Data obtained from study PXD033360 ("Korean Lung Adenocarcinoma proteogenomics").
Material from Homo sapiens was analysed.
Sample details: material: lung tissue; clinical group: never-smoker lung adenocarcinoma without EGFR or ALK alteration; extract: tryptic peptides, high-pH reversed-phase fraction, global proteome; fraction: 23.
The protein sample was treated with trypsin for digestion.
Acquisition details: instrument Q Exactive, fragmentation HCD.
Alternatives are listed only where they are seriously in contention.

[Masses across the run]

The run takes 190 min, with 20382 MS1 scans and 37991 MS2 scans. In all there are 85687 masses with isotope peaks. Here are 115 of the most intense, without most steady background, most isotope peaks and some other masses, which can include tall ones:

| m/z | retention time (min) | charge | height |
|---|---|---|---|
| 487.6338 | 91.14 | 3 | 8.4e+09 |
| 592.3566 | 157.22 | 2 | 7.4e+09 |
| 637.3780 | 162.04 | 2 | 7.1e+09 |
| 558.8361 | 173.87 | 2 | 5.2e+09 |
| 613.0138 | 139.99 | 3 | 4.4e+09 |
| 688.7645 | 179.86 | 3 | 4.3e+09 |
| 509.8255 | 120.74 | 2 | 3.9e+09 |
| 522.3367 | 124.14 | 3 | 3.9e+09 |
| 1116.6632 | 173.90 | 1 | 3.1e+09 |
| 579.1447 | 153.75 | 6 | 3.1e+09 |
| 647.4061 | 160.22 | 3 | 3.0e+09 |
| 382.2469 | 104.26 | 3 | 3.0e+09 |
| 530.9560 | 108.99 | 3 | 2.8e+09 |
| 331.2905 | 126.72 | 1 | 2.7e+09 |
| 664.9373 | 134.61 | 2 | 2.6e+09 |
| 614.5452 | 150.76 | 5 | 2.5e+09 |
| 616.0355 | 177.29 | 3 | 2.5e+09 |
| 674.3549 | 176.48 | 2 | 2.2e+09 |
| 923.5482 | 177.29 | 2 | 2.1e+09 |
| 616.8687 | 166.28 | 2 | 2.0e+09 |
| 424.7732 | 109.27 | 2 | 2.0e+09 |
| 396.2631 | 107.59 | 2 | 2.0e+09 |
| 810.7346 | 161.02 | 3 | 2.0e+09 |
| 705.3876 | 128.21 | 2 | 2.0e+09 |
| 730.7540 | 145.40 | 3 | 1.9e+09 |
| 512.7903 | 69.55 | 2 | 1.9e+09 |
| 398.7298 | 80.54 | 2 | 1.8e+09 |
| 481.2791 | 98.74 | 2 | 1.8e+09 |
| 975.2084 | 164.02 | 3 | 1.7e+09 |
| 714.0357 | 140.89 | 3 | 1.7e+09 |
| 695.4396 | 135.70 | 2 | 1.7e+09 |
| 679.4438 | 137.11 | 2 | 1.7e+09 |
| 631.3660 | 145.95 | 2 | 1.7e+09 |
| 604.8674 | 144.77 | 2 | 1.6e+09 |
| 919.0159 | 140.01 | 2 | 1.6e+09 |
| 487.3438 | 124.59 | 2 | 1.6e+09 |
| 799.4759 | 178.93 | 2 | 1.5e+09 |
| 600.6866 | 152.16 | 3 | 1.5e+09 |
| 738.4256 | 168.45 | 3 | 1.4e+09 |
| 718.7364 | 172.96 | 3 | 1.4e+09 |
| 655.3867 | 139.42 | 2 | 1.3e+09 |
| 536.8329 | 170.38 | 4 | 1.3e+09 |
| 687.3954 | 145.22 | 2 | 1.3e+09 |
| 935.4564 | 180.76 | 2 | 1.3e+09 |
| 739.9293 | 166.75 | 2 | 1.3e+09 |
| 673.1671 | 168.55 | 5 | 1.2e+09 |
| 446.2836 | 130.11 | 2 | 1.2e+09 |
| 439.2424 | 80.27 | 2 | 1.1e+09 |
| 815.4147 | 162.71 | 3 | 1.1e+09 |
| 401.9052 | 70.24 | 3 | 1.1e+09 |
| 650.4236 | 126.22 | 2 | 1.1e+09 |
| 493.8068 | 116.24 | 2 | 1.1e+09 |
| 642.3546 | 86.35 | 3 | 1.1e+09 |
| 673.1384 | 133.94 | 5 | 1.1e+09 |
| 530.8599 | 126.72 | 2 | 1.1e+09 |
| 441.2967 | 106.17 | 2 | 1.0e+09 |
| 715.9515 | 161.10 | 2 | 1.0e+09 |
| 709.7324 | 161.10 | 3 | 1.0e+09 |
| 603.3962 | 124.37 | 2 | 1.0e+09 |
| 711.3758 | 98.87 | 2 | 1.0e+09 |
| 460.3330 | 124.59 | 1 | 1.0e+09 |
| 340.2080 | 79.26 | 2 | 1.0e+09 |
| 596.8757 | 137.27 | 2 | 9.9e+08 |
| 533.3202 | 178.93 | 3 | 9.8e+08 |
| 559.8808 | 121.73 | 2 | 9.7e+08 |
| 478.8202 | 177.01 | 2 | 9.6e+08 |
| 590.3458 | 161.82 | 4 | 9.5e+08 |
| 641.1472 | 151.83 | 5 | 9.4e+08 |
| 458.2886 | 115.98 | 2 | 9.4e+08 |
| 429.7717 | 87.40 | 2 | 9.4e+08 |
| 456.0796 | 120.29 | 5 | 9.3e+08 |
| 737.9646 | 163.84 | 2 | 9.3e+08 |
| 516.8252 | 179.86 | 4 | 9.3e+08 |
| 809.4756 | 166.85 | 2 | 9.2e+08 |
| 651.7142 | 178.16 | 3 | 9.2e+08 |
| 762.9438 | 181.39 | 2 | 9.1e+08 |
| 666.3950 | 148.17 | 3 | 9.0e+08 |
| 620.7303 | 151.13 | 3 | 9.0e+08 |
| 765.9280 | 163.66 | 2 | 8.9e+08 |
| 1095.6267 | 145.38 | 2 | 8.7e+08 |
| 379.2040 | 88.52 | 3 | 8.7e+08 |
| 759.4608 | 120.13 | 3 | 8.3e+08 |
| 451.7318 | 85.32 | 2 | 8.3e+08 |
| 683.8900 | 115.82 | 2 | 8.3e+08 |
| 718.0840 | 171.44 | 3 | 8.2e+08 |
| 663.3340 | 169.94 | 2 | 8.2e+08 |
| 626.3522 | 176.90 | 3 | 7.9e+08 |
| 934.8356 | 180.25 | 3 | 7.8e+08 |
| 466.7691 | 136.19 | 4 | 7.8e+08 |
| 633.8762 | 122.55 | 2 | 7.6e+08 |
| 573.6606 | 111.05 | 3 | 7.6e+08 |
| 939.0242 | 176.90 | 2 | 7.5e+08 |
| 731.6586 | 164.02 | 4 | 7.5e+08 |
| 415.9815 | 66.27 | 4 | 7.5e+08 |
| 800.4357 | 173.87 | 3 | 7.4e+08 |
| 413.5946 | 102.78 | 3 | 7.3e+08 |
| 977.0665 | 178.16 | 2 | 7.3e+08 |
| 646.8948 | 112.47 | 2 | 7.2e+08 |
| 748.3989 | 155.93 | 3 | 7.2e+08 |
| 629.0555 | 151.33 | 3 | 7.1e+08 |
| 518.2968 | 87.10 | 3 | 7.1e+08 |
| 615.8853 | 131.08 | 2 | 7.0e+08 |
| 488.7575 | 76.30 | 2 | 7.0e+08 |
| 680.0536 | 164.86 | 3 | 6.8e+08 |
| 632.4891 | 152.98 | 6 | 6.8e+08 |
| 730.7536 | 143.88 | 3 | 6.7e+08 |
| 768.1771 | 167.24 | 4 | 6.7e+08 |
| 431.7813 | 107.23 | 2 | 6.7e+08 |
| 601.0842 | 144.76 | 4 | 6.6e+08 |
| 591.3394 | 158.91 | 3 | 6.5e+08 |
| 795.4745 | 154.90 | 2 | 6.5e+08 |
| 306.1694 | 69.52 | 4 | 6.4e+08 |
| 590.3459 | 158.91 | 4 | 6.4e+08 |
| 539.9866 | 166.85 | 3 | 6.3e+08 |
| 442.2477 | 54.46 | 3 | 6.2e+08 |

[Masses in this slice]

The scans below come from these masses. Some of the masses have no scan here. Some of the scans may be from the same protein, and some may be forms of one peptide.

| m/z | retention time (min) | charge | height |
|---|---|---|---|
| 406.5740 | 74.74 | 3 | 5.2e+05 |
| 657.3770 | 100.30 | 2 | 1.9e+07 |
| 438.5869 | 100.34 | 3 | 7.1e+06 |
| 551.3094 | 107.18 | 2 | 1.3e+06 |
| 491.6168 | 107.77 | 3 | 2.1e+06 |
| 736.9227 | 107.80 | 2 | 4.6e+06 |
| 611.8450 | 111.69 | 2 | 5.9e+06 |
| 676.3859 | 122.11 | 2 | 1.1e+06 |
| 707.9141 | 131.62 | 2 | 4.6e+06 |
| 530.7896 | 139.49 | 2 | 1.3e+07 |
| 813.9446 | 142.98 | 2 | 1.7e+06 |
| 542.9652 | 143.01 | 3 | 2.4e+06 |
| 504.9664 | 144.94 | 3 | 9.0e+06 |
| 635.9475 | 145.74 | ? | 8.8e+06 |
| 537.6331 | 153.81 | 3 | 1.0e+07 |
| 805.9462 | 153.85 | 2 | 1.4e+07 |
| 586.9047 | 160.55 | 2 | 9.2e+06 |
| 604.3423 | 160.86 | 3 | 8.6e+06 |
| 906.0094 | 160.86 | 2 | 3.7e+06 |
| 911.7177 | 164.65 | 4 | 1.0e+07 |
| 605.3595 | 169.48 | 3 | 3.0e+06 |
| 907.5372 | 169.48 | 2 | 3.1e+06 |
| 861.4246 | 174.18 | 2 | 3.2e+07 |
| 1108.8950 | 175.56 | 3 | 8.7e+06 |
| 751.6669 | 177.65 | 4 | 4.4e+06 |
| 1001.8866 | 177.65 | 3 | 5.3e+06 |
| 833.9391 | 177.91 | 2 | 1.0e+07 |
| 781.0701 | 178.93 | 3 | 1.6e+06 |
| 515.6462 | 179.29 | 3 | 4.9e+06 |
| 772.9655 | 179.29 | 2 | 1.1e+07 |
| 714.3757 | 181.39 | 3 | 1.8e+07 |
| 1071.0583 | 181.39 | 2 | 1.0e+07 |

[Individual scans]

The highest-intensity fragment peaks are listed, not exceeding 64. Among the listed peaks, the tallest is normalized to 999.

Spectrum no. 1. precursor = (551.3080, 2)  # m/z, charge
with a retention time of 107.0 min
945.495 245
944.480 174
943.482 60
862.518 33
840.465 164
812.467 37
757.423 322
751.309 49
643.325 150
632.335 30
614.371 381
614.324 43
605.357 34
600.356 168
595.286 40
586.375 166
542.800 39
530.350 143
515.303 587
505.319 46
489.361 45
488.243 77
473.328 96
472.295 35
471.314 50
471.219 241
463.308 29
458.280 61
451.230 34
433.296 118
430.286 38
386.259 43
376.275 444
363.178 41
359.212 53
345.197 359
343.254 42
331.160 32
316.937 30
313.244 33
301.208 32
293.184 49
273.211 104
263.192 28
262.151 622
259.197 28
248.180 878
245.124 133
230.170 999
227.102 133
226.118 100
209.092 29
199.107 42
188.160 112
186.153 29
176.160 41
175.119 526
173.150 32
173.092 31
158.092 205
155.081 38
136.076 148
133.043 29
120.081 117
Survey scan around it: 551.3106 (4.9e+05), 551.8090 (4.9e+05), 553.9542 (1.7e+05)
Fragment assignments:
- 175.119: y1
- 262.151: y2
- 488.243: y4
- 757.423: y7
- 345.197: b1
- 458.280: b2
- 515.303: b3
- 614.371: b4
- 840.465: b6
- 158.092: y1-NH3
- 245.124: y2-NH3
- 471.219: y4-NH3
- 430.286: a2
- 586.375: a4
- 812.467: a6
- 542.800: precursor-NH3 2+
- 199.107: int. PE-CO
- 209.092: int. PE-H2O
- 227.102: int. PE
- 230.170: intact tag
Leading candidate: (+229.16)-DLGVPESR (almost certain, 98%)
From: Plexin-B1 (PLXNB1, O43157)

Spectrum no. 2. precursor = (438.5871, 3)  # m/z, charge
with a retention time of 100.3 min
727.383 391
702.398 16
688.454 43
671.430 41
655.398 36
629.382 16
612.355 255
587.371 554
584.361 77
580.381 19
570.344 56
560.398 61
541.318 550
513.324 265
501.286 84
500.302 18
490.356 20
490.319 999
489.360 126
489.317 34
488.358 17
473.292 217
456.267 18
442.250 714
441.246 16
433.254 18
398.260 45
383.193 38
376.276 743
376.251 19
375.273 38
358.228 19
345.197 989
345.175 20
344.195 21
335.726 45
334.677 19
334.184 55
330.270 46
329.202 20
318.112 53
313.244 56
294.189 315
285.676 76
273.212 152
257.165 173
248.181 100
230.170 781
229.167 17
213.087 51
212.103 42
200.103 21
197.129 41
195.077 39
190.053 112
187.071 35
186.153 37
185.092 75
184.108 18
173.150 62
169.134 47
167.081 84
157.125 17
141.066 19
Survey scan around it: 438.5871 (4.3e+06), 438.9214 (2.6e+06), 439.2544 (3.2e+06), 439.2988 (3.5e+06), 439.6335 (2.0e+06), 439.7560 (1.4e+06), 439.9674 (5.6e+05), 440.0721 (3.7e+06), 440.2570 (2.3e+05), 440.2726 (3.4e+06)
Fragment assignments:
- 376.276: y1
- 490.319: y2
- 587.371: y3
- 294.189: y3 2+
- 702.398: y4
- 345.197: b1
- 442.250: b2
- 541.318: b3
- 612.355: b4
- 727.383: b5
- 473.292: y2-NH3
- 570.344: y3-NH3
- 285.676: y3-NH3 2+
- 513.324: a3
- 584.361: a4
- 169.134: int. PV-CO
- 184.108: int. PN-CO
- 185.092: int. DP-CO
- 187.071: int. AD
- 197.129: int. PV
- 212.103: int. PN
- 213.087: int. DP
- 383.193: int. PVAD
- 230.170: intact tag
Leading candidate: (+229.16)-DPVADPNK(+229.16) (almost certain, 99%)
From: Nicotinamide phosphoribosyltransferase (NAMPT, P43490)

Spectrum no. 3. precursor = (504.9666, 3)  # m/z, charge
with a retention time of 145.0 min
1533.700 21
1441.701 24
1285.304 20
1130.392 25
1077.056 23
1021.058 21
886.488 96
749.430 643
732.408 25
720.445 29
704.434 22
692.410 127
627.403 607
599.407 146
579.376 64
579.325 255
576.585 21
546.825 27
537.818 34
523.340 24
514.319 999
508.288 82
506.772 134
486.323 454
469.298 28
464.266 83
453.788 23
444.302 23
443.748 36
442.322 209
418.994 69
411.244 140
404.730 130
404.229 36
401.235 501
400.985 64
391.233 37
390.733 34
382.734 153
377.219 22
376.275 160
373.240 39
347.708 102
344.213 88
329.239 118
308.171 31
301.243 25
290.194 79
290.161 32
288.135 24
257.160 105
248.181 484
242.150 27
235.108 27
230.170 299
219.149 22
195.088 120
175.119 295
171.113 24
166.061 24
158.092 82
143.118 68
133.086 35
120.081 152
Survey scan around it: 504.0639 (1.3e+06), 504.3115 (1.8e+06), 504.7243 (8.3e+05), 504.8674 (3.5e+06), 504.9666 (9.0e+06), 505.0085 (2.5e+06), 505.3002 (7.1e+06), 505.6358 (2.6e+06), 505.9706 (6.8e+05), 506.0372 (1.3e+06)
Fragment assignments:
- 175.119: y1
- 508.288: y4
- 579.325: y5
- 692.410: y6
- 749.430: y7
- 886.488: y8
- 443.748: y8 2+
- 344.213: b1
- 401.235: b2
- 514.319: b3
- 627.403: b4
- 382.734: b5 2+
- 411.244: b6 2+
- 546.825: b9 2+
- 158.092: y1-NH3
- 257.160: y2-NH3
- 404.229: y3-NH3
- 732.408: y7-NH3
- 537.818: b9-H2O 2+
- 373.240: a2
- 486.323: a3
- 599.407: a4
- 143.118: int. GL-CO
- 171.113: int. GL
- 195.088: int. HG
- 235.108: int. SF
- 242.150: int. GIA
- 308.171: int. IHG
- 120.081: imm. F
- 230.170: intact tag
Leading candidate: (+229.16)-NGLIHGIASFVR (almost certain, 99%)
From: Neutrophil elastase (ELANE, P08246)

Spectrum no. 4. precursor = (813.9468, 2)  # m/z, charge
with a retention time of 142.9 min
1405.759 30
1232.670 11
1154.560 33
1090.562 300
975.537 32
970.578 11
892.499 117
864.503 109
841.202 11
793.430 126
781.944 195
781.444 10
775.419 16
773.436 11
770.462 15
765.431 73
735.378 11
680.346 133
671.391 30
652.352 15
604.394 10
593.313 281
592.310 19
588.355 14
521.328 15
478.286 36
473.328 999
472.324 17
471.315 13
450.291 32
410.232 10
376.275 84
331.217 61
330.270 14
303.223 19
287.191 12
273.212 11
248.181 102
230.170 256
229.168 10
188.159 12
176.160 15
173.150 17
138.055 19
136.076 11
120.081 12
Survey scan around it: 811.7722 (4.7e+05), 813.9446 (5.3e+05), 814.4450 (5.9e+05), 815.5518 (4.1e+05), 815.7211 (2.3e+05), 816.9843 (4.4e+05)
Fragment assignments:
- 376.275: y1
- 473.328: y2
- 588.355: y3
- 331.217: b1
- 478.286: b2
- 593.313: b3
- 680.346: b4
- 793.430: b5
- 892.499: b6
- 1154.560: b8
- 671.391: y4-CH4SO
- 770.462: y5-CH4SO
- 970.578: y7-CH4SO
- 1232.670: y9-CH4SO
- 775.419: b5-H2O
- 975.537: b7-CH4SO
- 1090.562: b8-CH4SO
- 303.223: a1
- 450.291: a2
- 652.352: a4
- 765.431: a5
- 864.503: a6
- 781.944: precursor-CH4SO 2+
- 120.081: imm. F
- 230.170: intact tag
Leading candidate: (+229.16)-TFDSIVM(+15.99)DPK(+229.16) (almost certain, 99%)
From: Protein disulfide-isomerase A4 (PDIA4, P13667)

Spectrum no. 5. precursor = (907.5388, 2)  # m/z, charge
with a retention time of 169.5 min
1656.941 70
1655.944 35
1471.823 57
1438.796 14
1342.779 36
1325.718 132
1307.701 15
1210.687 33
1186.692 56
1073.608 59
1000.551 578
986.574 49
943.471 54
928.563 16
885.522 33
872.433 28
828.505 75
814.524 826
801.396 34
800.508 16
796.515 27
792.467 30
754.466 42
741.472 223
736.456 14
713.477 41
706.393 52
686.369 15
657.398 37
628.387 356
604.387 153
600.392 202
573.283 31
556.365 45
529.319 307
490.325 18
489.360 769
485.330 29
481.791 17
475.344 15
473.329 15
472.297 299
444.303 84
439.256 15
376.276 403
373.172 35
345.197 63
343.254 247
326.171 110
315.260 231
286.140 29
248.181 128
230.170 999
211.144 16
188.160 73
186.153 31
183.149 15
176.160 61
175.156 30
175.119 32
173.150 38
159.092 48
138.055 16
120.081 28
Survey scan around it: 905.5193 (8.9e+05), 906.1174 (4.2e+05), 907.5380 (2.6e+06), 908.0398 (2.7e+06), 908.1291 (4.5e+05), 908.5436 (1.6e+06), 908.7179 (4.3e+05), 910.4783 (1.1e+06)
Fragment assignments:
- 376.276: y1
- 489.360: y2
- 604.387: y3
- 814.524: y5
- 986.574: y7
- 1073.608: y8
- 1186.692: y9
- 1342.779: y11
- 1471.823: y12
- 343.254: b1
- 472.297: b2
- 529.319: b3
- 628.387: b4
- 741.472: b5
- 828.505: b6
- 885.522: b7
- 1000.551: b8
- 1210.687: b10
- 1325.718: b11
- 1438.796: b12
- 796.515: y5-H2O
- 1307.701: b11-H2O
- 315.260: a1
- 444.303: a2
- 600.392: a4
- 713.477: a5
- 800.508: a6
- 183.149: int. PL-CO
- 211.144: int. PL
- 286.140: int. EGV
- 326.171: int. DPL
- 373.172: int. LSGD
- 439.256: int. PLDL
- 230.170: intact tag
Leading candidate: (+229.16)-IEGVLSGDPLDLK(+229.16) (almost certain, 99%)
From: Polyamine-transporting ATPase 13A3 (ATP13A3, Q9H7F0)

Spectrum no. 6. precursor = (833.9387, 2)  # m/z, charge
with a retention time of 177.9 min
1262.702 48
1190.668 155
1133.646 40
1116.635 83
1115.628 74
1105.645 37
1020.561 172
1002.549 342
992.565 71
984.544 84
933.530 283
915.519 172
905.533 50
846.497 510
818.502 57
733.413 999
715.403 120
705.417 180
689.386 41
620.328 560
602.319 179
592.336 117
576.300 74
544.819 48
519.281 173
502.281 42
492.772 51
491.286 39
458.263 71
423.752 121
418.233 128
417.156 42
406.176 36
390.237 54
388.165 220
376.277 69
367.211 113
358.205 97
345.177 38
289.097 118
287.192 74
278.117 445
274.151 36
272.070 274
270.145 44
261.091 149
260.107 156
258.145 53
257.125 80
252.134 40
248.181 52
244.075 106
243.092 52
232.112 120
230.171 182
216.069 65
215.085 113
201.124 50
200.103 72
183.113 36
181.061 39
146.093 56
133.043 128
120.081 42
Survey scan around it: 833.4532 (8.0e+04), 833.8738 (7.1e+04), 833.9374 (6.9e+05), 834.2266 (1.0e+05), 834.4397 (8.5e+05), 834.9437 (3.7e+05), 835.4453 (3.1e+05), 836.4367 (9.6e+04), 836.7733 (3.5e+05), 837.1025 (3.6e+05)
Fragment assignments:
- 278.117: y2
- 406.176: y3
- 287.192: b1
- 418.233: b2
- 519.281: b3
- 620.328: b4
- 733.413: b5
- 846.497: b6
- 933.530: b7
- 1020.561: b8
- 1133.646: b9
- 1190.668: b10
- 260.107: y2-H2O
- 388.165: y3-H2O
- 602.319: b4-H2O
- 715.403: b5-H2O
- 915.519: b7-H2O
- 1002.549: b8-H2O
- 1115.628: b9-H2O
- 390.237: a2
- 491.286: a3
- 592.336: a4
- 705.417: a5
- 818.502: a6
- 905.533: a7
- 992.565: a8
- 1105.645: a9
- 183.113: int. LS-H2O
- 200.103: int. AQ
- 201.124: int. LS
- 257.125: int. GAQ
- 258.145: int. SLG
- 289.097: int. QC(+57.02)
- 345.177: int. SSLG
- 417.156: int. GAQC(+57.02)
- 133.043: imm. C(cam)
- 230.171: intact tag
- 1116.635: b9-H2O iso1
Leading candidate: (+229.16)-GMTTLLSSLGAQC(+57.02)V (almost certain, 99%)
From: 2,4-dienoyl-CoA reductase [(3E)-enoyl-CoA-producing], mitochondrial (DECR1, Q16698)

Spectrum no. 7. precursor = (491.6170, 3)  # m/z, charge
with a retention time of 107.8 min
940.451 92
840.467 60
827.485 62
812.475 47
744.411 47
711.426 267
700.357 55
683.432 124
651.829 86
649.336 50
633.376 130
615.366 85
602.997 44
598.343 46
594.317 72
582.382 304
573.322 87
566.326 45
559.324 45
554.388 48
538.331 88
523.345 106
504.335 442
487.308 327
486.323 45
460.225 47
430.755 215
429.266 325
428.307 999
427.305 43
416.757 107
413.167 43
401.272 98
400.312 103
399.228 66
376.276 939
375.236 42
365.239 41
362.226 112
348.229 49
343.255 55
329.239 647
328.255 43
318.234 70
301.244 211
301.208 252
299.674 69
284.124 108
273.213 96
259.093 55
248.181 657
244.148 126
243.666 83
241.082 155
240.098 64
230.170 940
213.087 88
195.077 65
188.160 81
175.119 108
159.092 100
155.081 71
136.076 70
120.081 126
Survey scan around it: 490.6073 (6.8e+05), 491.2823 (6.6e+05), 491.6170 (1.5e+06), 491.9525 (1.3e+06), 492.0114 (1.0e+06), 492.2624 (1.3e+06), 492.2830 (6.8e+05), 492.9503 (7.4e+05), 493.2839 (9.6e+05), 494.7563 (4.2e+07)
Fragment assignments:
- 376.276: y1
- 504.335: y2
- 633.376: y3
- 329.239: b1
- 428.307: b2
- 582.382: b4
- 711.426: b5
- 840.467: b6
- 486.323: y2-H2O
- 487.308: y2-NH3
- 615.366: y3-H2O
- 744.411: y4-H2O
- 301.244: a1
- 400.312: a2
- 554.388: a4
- 683.432: a5
- 812.475: a6
- 155.081: int. PG
- 241.082: int. EE-H2O
- 259.093: int. EE
- 284.124: int. PGE
- 413.167: int. PGEE
- 230.170: intact tag
Leading candidate: (+229.16)-VVPGEEEQK(+229.16) (almost certain, 99%)
From: Tissue-type plasminogen activator (PLAT, P00750)

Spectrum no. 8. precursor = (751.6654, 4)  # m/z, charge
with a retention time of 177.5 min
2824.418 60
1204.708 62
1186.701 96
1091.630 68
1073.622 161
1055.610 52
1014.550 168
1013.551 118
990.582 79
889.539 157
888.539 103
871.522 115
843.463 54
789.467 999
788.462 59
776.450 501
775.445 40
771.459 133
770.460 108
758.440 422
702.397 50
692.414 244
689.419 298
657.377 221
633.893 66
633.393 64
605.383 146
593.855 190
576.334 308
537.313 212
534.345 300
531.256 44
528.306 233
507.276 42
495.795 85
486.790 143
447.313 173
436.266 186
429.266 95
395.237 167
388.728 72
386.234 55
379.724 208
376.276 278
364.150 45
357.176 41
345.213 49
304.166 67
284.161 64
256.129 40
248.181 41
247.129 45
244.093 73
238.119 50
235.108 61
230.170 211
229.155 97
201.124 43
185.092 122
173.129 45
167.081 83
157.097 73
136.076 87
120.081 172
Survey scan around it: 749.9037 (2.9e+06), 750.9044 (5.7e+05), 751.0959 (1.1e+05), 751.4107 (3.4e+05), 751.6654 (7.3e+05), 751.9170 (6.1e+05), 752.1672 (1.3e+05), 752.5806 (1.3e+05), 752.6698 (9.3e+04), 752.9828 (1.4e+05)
Fragment assignments:
- 376.276: y1
- 447.313: y2
- 534.345: y3
- 605.383: y4
- 692.414: y5
- 789.467: y6
- 395.237: y6 2+
- 888.539: y7
- 429.266: b3
- 576.334: b4
- 689.419: b5
- 776.450: b6
- 889.539: b7
- 990.582: b8
- 1091.630: b9
- 1204.708: b10
- 771.459: y6-H2O
- 386.234: y6-H2O 2+
- 758.440: b6-H2O
- 871.522: b7-H2O
- 1073.622: b9-H2O
- 1186.701: b10-H2O
- 157.097: int. PS-CO
- 167.081: int. PS-H2O
- 173.129: int. LS-CO
- 185.092: int. PS
- 201.124: int. LS
- 235.108: int. YA
- 238.119: int. PSA-H2O
- 256.129: int. PSA
- 284.161: int. VPS
- 304.166: int. GFV
- 364.150: int. YAE
- 120.081: imm. F
- 136.076: imm. Y
- 230.170: intact tag
Leading candidate: (+229.16)-GAAFLSITTIYAETGSGFVVPSASAK(+229.16) (almost certain, 99%)
From: 2,4-dienoyl-CoA reductase [(3E)-enoyl-CoA-producing], mitochondrial (DECR1, Q16698)

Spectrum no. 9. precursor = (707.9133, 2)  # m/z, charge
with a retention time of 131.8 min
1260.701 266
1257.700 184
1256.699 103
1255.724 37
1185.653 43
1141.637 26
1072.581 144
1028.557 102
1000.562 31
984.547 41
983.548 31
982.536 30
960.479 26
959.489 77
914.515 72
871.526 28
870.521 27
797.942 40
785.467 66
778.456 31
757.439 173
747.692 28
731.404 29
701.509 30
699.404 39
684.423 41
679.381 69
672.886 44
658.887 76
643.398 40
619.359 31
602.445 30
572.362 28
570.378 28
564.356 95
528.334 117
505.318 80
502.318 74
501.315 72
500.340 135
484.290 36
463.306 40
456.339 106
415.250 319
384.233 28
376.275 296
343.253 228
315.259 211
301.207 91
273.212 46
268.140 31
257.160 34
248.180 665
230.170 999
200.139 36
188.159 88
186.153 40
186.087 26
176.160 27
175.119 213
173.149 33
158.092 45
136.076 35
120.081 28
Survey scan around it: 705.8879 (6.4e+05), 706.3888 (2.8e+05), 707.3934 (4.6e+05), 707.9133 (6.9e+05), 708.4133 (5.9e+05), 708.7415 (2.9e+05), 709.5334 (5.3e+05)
Fragment assignments:
- 175.119: y1
- 501.315: y4
- 731.404: y6
- 959.489: y8
- 1072.581: y9
- 343.253: b1
- 456.339: b2
- 570.378: b3
- 684.423: b4
- 785.467: b5
- 914.515: b6
- 1028.557: b7
- 1141.637: b8
- 158.092: y1-NH3
- 257.160: y2-NH3
- 484.290: y4-NH3
- 315.259: a1
- 1000.562: a7
- 699.404: precursor-NH3 2+
- 230.170: intact tag
Leading candidate: (+229.16)-IINNTENLVR (almost certain, 99%)
From: Phosphoserine aminotransferase (PSAT1, Q9Y617)

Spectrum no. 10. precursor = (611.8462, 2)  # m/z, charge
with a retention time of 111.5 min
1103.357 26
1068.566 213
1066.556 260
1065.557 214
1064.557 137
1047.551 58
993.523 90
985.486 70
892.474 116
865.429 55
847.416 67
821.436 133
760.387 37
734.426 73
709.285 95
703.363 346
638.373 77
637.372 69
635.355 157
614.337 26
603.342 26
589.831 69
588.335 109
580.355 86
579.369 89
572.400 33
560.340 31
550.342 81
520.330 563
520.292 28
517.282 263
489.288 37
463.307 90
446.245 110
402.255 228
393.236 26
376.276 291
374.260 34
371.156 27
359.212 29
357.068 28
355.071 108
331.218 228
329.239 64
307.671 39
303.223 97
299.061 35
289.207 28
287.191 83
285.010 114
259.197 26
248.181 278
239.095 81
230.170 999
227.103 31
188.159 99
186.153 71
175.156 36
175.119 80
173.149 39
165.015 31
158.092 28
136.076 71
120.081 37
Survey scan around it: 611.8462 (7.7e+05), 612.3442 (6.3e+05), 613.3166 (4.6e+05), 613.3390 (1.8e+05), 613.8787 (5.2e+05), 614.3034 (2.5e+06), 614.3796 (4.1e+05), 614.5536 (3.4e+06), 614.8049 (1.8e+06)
Fragment assignments:
- 376.276: y1
- 463.307: y2
- 520.330: y3
- 635.355: y4
- 821.436: y5
- 892.474: y6
- 331.218: b1
- 402.255: b2
- 588.335: b3
- 703.363: b4
- 760.387: b5
- 847.416: b6
- 303.223: a1
- 374.260: a2
- 560.340: a3
- 230.170: intact tag
Leading candidate: (+229.16)-TAWDGSK(+229.16) (almost certain, 99%)
From: Adenylyl cyclase-associated protein 2 (CAP2, P40123)

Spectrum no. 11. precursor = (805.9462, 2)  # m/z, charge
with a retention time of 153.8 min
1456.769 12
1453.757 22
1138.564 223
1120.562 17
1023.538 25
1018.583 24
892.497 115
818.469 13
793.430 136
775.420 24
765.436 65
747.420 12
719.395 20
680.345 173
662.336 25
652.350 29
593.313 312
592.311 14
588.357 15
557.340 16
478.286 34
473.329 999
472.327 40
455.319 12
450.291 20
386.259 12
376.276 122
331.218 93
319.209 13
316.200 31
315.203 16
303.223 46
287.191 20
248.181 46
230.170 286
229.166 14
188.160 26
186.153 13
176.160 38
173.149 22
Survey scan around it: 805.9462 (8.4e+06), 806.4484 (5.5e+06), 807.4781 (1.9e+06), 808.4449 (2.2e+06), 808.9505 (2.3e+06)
Relative to scan 4, this peptide measures about 16.00 Da lighter. Shared peaks include scan 4's b2, b3, b4, b5, b6, y1, y2 and y3. Shifted by that mass: that scan's b8 to 1138.564.
Fragment assignments:
- 376.276: y1
- 473.329: y2
- 588.357: y3
- 719.395: y4
- 818.469: y5
- 1018.583: y7
- 331.218: b1
- 478.286: b2
- 593.313: b3
- 680.345: b4
- 793.430: b5
- 892.497: b6
- 1023.538: b7
- 1138.564: b8
- 455.319: y2-H2O
- 662.336: b4-H2O
- 775.420: b5-H2O
- 1120.562: b8-H2O
- 303.223: a1
- 450.291: a2
- 652.350: a4
- 765.436: a5
- 230.170: intact tag
Leading candidate: (+229.16)-TFDSIVMDPK(+229.16) (almost certain, 99%)
From: Protein disulfide-isomerase A4 (PDIA4, P13667)

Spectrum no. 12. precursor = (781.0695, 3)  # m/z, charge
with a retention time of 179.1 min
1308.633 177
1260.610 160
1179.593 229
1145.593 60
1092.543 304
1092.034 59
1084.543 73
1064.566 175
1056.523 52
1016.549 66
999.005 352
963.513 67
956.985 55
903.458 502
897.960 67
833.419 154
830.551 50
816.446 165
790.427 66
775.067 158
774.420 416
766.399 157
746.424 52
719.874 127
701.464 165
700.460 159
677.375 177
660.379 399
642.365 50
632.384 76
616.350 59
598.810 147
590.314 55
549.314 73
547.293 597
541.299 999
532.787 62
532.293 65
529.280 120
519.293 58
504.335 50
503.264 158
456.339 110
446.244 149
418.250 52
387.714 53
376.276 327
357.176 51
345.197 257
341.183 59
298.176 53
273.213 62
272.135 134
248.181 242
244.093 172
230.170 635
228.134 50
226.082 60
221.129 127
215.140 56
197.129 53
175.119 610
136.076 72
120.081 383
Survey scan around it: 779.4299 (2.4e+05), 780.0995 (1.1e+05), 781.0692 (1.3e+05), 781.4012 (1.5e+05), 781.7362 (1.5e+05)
Fragment assignments:
- 175.119: y1
- 549.314: y4
- 677.375: y5
- 541.299: y8 2+
- 598.810: y9 2+
- 719.874: y11 2+
- 897.960: y14 2+
- 999.005: y16 2+
- 345.197: b1
- 446.244: b2
- 547.293: b3
- 660.379: b4
- 774.420: b5
- 903.458: b6
- 1016.549: b7
- 1145.593: b8
- 1260.610: b9
- 272.135: y2-NH3
- 816.446: y6-NH3
- 963.513: y7-NH3
- 1064.566: y8-NH3
- 532.787: y8-NH3 2+
- 1179.593: y9-NH3
- 1308.633: y10-NH3
- 529.280: b3-H2O
- 642.365: b4-H2O
- 418.250: a2
- 519.293: a3
- 632.384: a4
- 746.424: a5
- 775.067: precursor-H2O 3+
- 197.129: int. TI-H2O
- 215.140: int. TI
- 226.082: int. NE-H2O
- 228.134: int. IN
- 244.093: int. NE
- 357.176: int. INE
- 503.264: int. QFLN
- 120.081: imm. F
- 230.170: intact tag
Leading candidate: (+229.16)-DTTINEIEDTFRQFLNR (almost certain, 99%)
From: V-type proton ATPase subunit F (ATP6V1F, Q16864)

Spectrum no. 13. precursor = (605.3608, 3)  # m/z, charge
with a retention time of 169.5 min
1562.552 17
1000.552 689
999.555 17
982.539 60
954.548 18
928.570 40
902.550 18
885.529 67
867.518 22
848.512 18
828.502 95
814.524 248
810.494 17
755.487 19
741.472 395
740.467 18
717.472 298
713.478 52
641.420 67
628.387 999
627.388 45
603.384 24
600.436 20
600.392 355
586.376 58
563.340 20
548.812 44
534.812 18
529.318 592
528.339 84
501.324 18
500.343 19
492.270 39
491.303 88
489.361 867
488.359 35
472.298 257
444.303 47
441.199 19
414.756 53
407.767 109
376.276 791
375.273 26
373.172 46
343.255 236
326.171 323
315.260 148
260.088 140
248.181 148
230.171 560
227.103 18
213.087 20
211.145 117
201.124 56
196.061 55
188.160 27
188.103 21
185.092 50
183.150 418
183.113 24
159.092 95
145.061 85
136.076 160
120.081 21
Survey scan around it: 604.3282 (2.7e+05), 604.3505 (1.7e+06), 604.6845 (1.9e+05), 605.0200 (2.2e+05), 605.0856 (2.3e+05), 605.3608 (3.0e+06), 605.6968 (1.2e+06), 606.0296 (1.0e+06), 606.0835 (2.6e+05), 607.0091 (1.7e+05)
The same neutral mass as scan 5, at another charge and at about the same time. Recurring here: scan 5's b4, b5, b6, b7, b8, y1, y2 and y5.
Fragment assignments:
- 376.276: y1
- 489.361: y2
- 717.472: y4
- 814.524: y5
- 407.767: y5 2+
- 343.255: b1
- 472.298: b2
- 529.318: b3
- 628.387: b4
- 741.472: b5
- 828.502: b6
- 885.529: b7
- 1000.552: b8
- 586.376: y3-H2O
- 810.494: b6-H2O
- 867.518: b7-H2O
- 982.539: b8-H2O
- 315.260: a1
- 444.303: a2
- 501.324: a3
- 600.392: a4
- 713.478: a5
- 145.061: int. SG
- 183.113: int. LS-H2O
- 183.150: int. PL-CO
- 185.092: int. DP-CO
- 201.124: int. LS
- 211.145: int. PL
- 213.087: int. DP
- 260.088: int. SGD
- 326.171: int. DPL
- 373.172: int. LSGD
- 441.199: int. DPLD
- 230.171: intact tag
Leading candidate: (+229.16)-IEGVLSGDPLDLK(+229.16) (almost certain, 99%)
From: Polyamine-transporting ATPase 13A3 (ATP13A3, Q9H7F0)

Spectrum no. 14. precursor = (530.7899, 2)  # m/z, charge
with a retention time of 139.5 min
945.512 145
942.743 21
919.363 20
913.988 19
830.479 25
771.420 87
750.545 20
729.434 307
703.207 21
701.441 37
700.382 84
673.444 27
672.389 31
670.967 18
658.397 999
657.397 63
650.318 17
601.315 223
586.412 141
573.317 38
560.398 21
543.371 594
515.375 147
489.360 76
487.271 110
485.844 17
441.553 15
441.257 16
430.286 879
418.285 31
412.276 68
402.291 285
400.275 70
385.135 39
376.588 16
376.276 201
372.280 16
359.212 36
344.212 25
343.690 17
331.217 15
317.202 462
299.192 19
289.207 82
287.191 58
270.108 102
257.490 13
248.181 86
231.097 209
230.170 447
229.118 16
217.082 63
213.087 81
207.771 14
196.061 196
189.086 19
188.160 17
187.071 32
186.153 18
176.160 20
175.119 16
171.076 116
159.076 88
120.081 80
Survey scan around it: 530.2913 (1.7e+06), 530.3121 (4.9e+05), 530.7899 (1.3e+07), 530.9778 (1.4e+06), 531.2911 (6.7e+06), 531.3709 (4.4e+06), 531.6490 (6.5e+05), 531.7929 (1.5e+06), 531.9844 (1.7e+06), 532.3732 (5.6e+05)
Fragment assignments:
- 231.097: y2
- 317.202: b1
- 430.286: b2
- 543.371: b3
- 658.397: b4
- 729.434: b5
- 830.479: b6
- 945.512: b7
- 213.087: y2-H2O
- 412.276: b2-H2O
- 289.207: a1
- 402.291: a2
- 515.375: a3
- 701.441: a5
- 159.076: int. N(+0.98)A-CO
- 187.071: int. N(+0.98)A
- 189.086: int. TD-CO
- 217.082: int. TD
- 229.118: int. IN(+0.98)
- 230.170: intact tag
Leading candidate: (+229.16)-SIIN(+0.98)ATDP (almost certain, 99%)
From: Metalloproteinase inhibitor 3 (TIMP3, P35625)

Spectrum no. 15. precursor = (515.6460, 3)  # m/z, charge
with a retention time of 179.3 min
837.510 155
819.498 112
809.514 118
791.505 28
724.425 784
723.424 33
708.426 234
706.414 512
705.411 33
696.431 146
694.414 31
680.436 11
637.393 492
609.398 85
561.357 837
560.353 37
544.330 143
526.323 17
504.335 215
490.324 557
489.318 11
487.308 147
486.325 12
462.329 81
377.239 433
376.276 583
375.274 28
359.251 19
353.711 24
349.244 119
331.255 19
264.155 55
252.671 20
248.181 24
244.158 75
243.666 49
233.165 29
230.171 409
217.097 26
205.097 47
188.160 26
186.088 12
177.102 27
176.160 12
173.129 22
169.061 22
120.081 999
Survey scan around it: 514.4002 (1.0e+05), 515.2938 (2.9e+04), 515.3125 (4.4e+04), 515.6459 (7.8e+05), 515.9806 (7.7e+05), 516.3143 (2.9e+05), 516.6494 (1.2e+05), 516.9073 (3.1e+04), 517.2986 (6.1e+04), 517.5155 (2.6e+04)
Fragment assignments:
- 376.276: y1
- 504.335: y2
- 252.671: y2 2+
- 561.357: y3
- 708.426: y4
- 377.239: b1
- 490.324: b2
- 637.393: b3
- 724.425: b4
- 837.510: b5
- 359.251: y1-NH3
- 486.325: y2-H2O
- 487.308: y2-NH3
- 244.158: y2-NH3 2+
- 544.330: y3-NH3
- 706.414: b4-H2O
- 819.498: b5-H2O
- 349.244: a1
- 462.329: a2
- 609.398: a3
- 696.431: a4
- 809.514: a5
- 177.102: int. FG-CO
- 186.088: int. GQ
- 205.097: int. FG
- 120.081: imm. F
- 230.171: intact tag
Leading candidate: (+229.16)-FLFSLFGQK(+229.16) (almost certain, 99%)
From: Aminoacyl tRNA synthase complex-interacting multifunctional protein 2 (AIMP2, Q13155)

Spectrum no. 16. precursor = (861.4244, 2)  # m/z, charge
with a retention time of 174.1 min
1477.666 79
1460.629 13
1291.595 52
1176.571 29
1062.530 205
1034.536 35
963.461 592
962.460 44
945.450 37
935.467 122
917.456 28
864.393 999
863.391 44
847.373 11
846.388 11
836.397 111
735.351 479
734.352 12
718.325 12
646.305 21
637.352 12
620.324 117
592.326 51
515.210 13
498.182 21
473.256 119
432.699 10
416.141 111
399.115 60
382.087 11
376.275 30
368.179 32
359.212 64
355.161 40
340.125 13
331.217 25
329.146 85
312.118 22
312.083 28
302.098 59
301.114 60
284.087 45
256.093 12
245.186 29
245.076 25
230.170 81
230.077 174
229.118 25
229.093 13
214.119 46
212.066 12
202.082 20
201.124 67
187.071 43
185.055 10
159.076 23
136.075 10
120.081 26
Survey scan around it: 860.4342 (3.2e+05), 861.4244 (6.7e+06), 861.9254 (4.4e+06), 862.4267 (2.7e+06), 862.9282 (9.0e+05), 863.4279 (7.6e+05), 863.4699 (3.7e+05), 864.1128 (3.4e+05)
Fragment assignments:
- 245.186: y2
- 359.212: b1
- 473.256: b2
- 620.324: b3
- 735.351: b4
- 864.393: b5
- 963.461: b6
- 1062.530: b7
- 1176.571: b8
- 1291.595: b9
- 1477.666: b11
- 718.325: b4-NH3
- 846.388: b5-H2O
- 847.373: b5-NH3
- 945.450: b6-H2O
- 1460.629: b11-NH3
- 331.217: a1
- 592.326: a3
- 836.397: a5
- 935.467: a6
- 1034.536: a7
- 159.076: int. DA-CO
- 187.071: int. DA
- 201.124: int. EV-CO
- 202.082: int. ND-CO
- 214.119: int. VN
- 229.118: int. EV
- 230.077: int. ND
- 245.076: int. DE
- 301.114: int. NDA
- 302.098: int. DAD
- 329.146: int. VND
- 416.141: int. NDAD
- 120.081: imm. F
- 230.170: intact tag
Leading candidate: (+229.16)-ENFDEVVNDADII (almost certain, 99%)
From: Protein disulfide-isomerase A4 (PDIA4, P13667)

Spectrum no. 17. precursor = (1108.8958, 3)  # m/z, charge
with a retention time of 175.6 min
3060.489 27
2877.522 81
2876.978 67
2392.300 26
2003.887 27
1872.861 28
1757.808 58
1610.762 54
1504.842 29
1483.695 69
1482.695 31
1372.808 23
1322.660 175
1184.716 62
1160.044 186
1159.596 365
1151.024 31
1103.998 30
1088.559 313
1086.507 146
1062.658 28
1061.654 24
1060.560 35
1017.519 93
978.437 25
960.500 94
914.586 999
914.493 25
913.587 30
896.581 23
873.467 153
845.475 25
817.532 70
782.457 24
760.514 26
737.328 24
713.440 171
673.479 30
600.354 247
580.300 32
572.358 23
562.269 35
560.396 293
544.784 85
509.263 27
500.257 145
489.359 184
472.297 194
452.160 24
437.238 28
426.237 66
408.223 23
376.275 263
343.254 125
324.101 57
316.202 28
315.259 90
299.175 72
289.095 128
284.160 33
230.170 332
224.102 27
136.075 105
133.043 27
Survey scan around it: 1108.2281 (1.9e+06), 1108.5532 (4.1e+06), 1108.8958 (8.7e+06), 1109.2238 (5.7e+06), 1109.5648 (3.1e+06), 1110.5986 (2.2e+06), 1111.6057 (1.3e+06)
Fragment assignments:
- 376.275: y1
- 489.359: y2
- 560.396: y3
- 673.479: y4
- 760.514: y5
- 817.532: y6
- 914.586: y7
- 1061.654: y8
- 343.254: b1
- 472.297: b2
- 600.354: b3
- 713.440: b4
- 873.467: b5
- 960.500: b6
- 1017.519: b7
- 1088.559: b8
- 1159.596: b9
- 1322.660: b10
- 1482.695: b11
- 1610.762: b12
- 1757.808: b13
- 2003.887: b15
- 896.581: y7-H2O
- 1372.808: y11-CH4SO
- 315.259: a1
- 572.358: a3
- 845.475: a5
- 1060.560: a8
- 289.095: int. C(+57.02)Q
- 324.101: int. YC(+57.02)
- 426.237: int. PGSIA
- 452.160: int. YC(+57.02)Q
- 133.043: imm. C(cam)
- 136.075: imm. Y
- 230.170: intact tag
- 1062.658: y8 iso1
Leading candidate: (+229.16)-IEQLC(+57.02)SGAAYC(+57.02)QFMDM(+15.99)LFPGSIALK(+229.16) (more likely than not, 80%); else (+229.16)-IEQLC(+57.02)SGAAYC(+57.02)QFM(+15.99)DMLFPGSIALK(+229.16) (less likely, 5%)
The fragments leave the site open.
From: Microtubule-associated protein RP/EB family member 1 (MAPRE1, Q15691)

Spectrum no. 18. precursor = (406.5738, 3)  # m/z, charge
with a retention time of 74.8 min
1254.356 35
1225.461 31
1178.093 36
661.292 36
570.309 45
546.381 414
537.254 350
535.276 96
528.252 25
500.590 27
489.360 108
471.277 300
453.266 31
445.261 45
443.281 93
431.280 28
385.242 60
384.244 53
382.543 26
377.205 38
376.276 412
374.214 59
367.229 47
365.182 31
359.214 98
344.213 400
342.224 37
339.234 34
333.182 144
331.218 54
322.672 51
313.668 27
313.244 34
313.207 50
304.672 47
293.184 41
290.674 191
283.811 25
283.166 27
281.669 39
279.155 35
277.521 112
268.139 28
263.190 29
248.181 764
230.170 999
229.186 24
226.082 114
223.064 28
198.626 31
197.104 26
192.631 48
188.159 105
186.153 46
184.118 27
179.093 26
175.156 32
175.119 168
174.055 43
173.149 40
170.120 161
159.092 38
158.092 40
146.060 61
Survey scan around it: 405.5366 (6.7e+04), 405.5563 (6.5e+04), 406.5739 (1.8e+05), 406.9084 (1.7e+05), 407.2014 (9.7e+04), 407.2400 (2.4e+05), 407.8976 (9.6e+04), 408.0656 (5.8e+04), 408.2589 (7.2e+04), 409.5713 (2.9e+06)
Fragment assignments:
- 376.276: y1
- 489.360: y2
- 546.381: y3
- 342.224: y4 2+
- 377.205: b1
- 535.276: b3
- 365.182: b5 2+
- 384.244: b2-CH4SO
- 471.277: b3-CH4SO
- 385.242: precursor-CH4SO 3+
- 230.170: intact tag
Leading candidate: (+229.16)-M(+15.99)ASHGIK(+229.16) (highly likely, 95%)
From: Carboxypeptidase Q (CPQ, Q9Y646)

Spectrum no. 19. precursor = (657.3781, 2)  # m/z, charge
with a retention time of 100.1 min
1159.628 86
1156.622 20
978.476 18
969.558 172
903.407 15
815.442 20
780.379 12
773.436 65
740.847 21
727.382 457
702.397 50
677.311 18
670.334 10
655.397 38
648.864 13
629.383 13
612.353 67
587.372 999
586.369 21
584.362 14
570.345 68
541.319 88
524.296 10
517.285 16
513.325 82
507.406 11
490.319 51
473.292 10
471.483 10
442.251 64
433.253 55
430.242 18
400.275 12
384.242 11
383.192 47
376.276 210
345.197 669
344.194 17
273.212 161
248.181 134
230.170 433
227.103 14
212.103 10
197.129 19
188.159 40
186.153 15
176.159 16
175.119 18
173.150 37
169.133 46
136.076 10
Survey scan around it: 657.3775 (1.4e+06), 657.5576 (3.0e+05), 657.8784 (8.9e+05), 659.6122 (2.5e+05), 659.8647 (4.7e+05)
The same neutral mass as scan 2, in a different charge state and at about the same time. Recurring here: scan 2's b2, b3, b4, b5, y1, y2, y3 and y4.
Fragment assignments:
- 376.276: y1
- 490.319: y2
- 587.372: y3
- 702.397: y4
- 773.436: y5
- 969.558: y7
- 345.197: b1
- 442.251: b2
- 541.319: b3
- 612.353: b4
- 727.382: b5
- 473.292: y2-NH3
- 570.345: y3-NH3
- 513.325: a3
- 584.362: a4
- 648.864: precursor-NH3 2+
- 169.133: int. PV-CO
- 197.129: int. PV
- 212.103: int. PN
- 383.192: int. PVAD
- 230.170: intact tag
Leading candidate: (+229.16)-DPVADPNK(+229.16) (almost certain, 99%)
From: Nicotinamide phosphoribosyltransferase (NAMPT, P43490)

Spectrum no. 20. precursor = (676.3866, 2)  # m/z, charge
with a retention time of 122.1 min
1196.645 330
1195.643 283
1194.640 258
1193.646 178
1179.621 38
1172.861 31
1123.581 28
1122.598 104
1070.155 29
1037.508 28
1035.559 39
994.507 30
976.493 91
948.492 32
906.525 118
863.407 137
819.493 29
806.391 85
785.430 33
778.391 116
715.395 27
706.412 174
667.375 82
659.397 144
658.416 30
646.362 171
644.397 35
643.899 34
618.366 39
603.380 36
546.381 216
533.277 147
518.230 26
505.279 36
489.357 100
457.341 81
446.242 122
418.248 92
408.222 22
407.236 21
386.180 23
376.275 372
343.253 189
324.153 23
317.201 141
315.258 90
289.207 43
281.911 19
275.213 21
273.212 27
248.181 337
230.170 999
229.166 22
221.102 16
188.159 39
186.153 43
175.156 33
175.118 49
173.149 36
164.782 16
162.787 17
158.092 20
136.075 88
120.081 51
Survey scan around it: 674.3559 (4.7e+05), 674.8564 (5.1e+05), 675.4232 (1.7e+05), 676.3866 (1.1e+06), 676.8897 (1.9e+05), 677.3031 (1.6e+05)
Fragment assignments:
- 376.275: y1
- 489.357: y2
- 546.381: y3
- 706.412: y4
- 819.493: y5
- 906.525: y6
- 1035.559: y7
- 317.201: b1
- 446.242: b2
- 533.277: b3
- 646.362: b4
- 806.391: b5
- 863.407: b6
- 976.493: b7
- 289.207: a1
- 418.248: a2
- 505.279: a3
- 618.366: a4
- 778.391: a5
- 948.492: a7
- 667.375: precursor-H2O 2+
- 230.170: intact tag
Leading candidate: (+229.16)-SESLC(+57.02)GLK(+229.16) (almost certain, 99%)
From: Metalloproteinase inhibitor 3 (TIMP3, P35625)

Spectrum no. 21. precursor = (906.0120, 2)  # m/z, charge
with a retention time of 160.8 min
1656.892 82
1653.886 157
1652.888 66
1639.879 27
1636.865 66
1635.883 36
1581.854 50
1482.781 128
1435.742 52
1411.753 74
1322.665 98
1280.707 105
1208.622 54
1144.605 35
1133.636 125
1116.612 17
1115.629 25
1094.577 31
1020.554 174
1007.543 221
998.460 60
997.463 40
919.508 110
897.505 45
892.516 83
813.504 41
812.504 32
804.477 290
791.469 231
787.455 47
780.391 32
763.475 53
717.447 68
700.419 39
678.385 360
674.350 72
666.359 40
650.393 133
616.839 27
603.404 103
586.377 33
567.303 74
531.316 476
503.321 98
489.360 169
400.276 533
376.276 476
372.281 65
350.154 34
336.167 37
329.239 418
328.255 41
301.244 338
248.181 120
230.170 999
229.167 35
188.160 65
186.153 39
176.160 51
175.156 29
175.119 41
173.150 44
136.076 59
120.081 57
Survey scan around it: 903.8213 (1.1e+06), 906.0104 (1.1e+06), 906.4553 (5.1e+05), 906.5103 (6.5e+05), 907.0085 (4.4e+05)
Fragment assignments:
- 376.276: y1
- 489.360: y2
- 603.404: y3
- 717.447: y4
- 804.477: y5
- 919.508: y6
- 1020.554: y7
- 1133.636: y8
- 1280.707: y9
- 1411.753: y10
- 1482.781: y11
- 329.239: b1
- 400.276: b2
- 531.316: b3
- 678.385: b4
- 791.469: b5
- 892.516: b6
- 1007.543: b7
- 1094.577: b8
- 1208.622: b9
- 1322.665: b10
- 1435.742: b11
- 586.377: y3-NH3
- 700.419: y4-NH3
- 787.455: y5-NH3
- 1115.629: y8-H2O
- 1116.612: y8-NH3
- 301.244: a1
- 372.281: a2
- 503.321: a3
- 650.393: a4
- 763.475: a5
- 897.505: precursor-NH3 2+
- 350.154: int. AMF
- 120.081: imm. F
- 230.170: intact tag
Leading candidate: (+229.16)-VAMFLTDSNNIK(+229.16) (almost certain, 99%)
From: Lysine--tRNA ligase (KARS1, Q15046)

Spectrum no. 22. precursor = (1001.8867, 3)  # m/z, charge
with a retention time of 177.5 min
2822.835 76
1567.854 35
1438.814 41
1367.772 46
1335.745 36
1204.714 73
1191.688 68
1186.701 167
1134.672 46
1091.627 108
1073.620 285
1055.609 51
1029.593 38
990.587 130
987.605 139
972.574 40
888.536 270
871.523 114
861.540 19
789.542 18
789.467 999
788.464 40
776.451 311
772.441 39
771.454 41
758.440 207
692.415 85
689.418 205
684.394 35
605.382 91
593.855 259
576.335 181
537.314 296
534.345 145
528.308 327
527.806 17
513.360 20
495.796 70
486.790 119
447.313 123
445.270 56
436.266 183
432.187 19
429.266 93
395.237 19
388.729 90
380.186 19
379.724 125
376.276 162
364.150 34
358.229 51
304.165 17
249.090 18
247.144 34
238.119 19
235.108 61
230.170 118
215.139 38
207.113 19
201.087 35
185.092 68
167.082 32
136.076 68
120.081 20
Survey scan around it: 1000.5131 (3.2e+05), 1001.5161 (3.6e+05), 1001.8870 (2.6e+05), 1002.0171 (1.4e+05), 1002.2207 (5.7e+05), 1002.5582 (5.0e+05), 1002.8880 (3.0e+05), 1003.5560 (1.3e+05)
The same neutral mass as scan 8, at another charge and at about the same time. The peaks in common include scan 8's y1, y2, y3, y4, y5, y6, y6 2+ and y7.
Fragment assignments:
- 376.276: y1
- 447.313: y2
- 534.345: y3
- 605.382: y4
- 692.415: y5
- 789.467: y6
- 395.237: y6 2+
- 888.536: y7
- 987.605: y8
- 1134.672: y9
- 1191.688: y10
- 1335.745: y12
- 358.229: b2
- 429.266: b3
- 576.335: b4
- 689.418: b5
- 776.451: b6
- 990.587: b8
- 1091.627: b9
- 1204.714: b10
- 1367.772: b11
- 1438.814: b12
- 1567.854: b13
- 771.454: y6-H2O
- 772.441: y6-NH3
- 758.440: b6-H2O
- 871.523: b7-H2O
- 972.574: b8-H2O
- 1073.620: b9-H2O
- 1186.701: b10-H2O
- 167.082: int. PS-H2O
- 185.092: int. PS
- 201.087: int. AE
- 207.113: int. YA-CO
- 215.139: int. IT
- 235.108: int. YA
- 247.144: int. FV
- 304.165: int. GFV
- 364.150: int. YAE
- 120.081: imm. F
- 136.076: imm. Y
- 230.170: intact tag
Leading candidate: (+229.16)-GAAFLSITTIYAETGSGFVVPSASAK(+229.16) (almost certain, 99%)
From: 2,4-dienoyl-CoA reductase [(3E)-enoyl-CoA-producing], mitochondrial (DECR1, Q16698)

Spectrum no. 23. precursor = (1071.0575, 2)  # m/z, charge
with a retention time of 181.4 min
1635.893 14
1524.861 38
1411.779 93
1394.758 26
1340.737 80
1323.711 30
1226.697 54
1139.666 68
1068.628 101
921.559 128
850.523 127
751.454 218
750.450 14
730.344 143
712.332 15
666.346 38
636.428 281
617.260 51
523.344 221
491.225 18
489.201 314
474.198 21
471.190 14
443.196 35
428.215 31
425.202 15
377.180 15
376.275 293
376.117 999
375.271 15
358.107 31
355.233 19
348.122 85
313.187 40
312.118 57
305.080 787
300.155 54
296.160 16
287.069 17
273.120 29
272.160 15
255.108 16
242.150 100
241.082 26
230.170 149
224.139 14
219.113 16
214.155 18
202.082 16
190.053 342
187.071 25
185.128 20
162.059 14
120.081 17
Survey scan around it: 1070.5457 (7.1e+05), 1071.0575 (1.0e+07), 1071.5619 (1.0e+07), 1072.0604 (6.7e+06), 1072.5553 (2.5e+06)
Fragment assignments:
- 376.275: y1
- 523.344: y2
- 636.428: y3
- 751.454: y4
- 850.523: y5
- 921.559: y6
- 1068.628: y7
- 1139.666: y8
- 1226.697: y9
- 1340.737: y10
- 1411.779: y11
- 1524.861: y12
- 190.053: b1
- 305.080: b2
- 376.117: b3
- 489.201: b4
- 617.260: b5
- 730.344: b6
- 1323.711: y10-NH3
- 1394.758: y11-NH3
- 1635.893: y13-NH3
- 241.082: b2-CH4SO
- 287.069: b2-H2O
- 312.118: b3-CH4SO
- 358.107: b3-H2O
- 425.202: b4-CH4SO
- 471.190: b4-H2O
- 666.346: b6-CH4SO
- 712.332: b6-H2O
- 162.059: a1
- 348.122: a3
- 185.128: int. AL
- 187.071: int. DA
- 202.082: int. NS
- 214.155: int. LQ-CO
- 219.113: int. AF
- 242.150: int. LQ
- 255.108: int. ANS-H2O
- 273.120: int. ANS
- 300.155: int. DAL
- 313.187: int. ALQ
- 355.233: int. LQL
- 377.180: int. SAFA
- 428.215: int. DALQ
- 120.081: imm. F
- 230.170: intact tag
Leading candidate: (+42.01)-M(+15.99)DALQLANSAFAVDLFK(+229.16) (almost certain, 99%)
From: Serpin B5 (SERPINB5, P36952)

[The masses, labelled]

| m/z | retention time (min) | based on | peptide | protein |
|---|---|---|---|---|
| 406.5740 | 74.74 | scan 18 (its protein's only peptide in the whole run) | (+229.16)-M(+15.99)ASHGIK(+229.16) | CPQ (rests on one peptide) |
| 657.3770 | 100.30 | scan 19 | (+229.16)-DPVADPNK(+229.16) | NAMPT |
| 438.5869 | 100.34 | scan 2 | (+229.16)-DPVADPNK(+229.16) | NAMPT |
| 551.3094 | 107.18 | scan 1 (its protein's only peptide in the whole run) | (+229.16)-DLGVPESR | PLXNB1 (rests on one peptide) |
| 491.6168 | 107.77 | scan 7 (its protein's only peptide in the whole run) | (+229.16)-VVPGEEEQK(+229.16) | PLAT (rests on one peptide) |
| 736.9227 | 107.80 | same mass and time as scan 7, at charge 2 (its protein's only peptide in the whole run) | (+229.16)-VVPGEEEQK(+229.16) | PLAT (rests on one peptide) |
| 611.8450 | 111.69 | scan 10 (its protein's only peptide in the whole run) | (+229.16)-TAWDGSK(+229.16) | CAP2 (rests on one peptide) |
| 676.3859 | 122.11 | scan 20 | (+229.16)-SESLC(+57.02)GLK(+229.16) | TIMP3 |
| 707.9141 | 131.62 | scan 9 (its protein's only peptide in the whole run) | (+229.16)-IINNTENLVR | PSAT1 (rests on one peptide) |
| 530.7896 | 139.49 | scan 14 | (+229.16)-SIIN(+0.98)ATDP | TIMP3 |
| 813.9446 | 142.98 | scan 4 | (+229.16)-TFDSIVM(+15.99)DPK(+229.16) | PDIA4 |
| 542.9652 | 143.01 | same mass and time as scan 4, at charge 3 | (+229.16)-TFDSIVM(+15.99)DPK(+229.16) | PDIA4 |
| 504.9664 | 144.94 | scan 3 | (+229.16)-NGLIHGIASFVR | ELANE |
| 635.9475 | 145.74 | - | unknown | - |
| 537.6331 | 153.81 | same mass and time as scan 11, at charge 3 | (+229.16)-TFDSIVMDPK(+229.16) | PDIA4 |
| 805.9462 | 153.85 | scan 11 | (+229.16)-TFDSIVMDPK(+229.16) | PDIA4 |
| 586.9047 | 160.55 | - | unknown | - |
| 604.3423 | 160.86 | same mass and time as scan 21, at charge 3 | (+229.16)-VAMFLTDSNNIK(+229.16) | KARS1 |
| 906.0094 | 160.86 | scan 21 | (+229.16)-VAMFLTDSNNIK(+229.16) | KARS1 |
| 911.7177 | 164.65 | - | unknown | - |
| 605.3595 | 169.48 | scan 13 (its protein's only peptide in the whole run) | (+229.16)-IEGVLSGDPLDLK(+229.16) | ATP13A3 (rests on one peptide) |
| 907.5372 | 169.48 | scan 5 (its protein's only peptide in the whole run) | (+229.16)-IEGVLSGDPLDLK(+229.16) | ATP13A3 (rests on one peptide) |
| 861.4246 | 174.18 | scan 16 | (+229.16)-ENFDEVVNDADII | PDIA4 |
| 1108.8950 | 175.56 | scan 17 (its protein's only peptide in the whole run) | (+229.16)-IEQLC(+57.02)SGAAYC(+57.02)QFMDM(+15.99)LFPGSIALK(+229.16) (site uncertain) | MAPRE1 (rests on one peptide) |
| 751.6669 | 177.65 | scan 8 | (+229.16)-GAAFLSITTIYAETGSGFVVPSASAK(+229.16) | DECR1 |
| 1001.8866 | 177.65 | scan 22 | (+229.16)-GAAFLSITTIYAETGSGFVVPSASAK(+229.16) | DECR1 |
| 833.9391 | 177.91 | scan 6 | (+229.16)-GMTTLLSSLGAQC(+57.02)V | DECR1 |
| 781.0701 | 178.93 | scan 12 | (+229.16)-DTTINEIEDTFRQFLNR | ATP6V1F |
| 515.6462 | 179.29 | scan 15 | (+229.16)-FLFSLFGQK(+229.16) | AIMP2 |
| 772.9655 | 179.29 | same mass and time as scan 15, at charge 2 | (+229.16)-FLFSLFGQK(+229.16) | AIMP2 |
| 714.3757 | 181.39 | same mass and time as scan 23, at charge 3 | (+42.01)-M(+15.99)DALQLANSAFAVDLFK(+229.16) | SERPINB5 |
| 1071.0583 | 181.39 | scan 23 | (+42.01)-M(+15.99)DALQLANSAFAVDLFK(+229.16) | SERPINB5 |

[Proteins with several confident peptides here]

- Scans 4, 11 and 16: 2 peptides of Protein disulfide-isomerase A4 (PDIA4, P13667). These scans cover residues 185-197 and 534-543 of its 645 residues.
- Scans 6, 8 and 22: 2 peptides of 2,4-dienoyl-CoA reductase [(3E)-enoyl-CoA-producing], mitochondrial (DECR1, Q16698). These scans cover residues 74-87 and 189-214 of its 335 residues.
- Scans 14 and 20: 2 peptides of Metalloproteinase inhibitor 3 (TIMP3, P35625). These scans cover residues 87-94 and 204-211 of its 211 residues.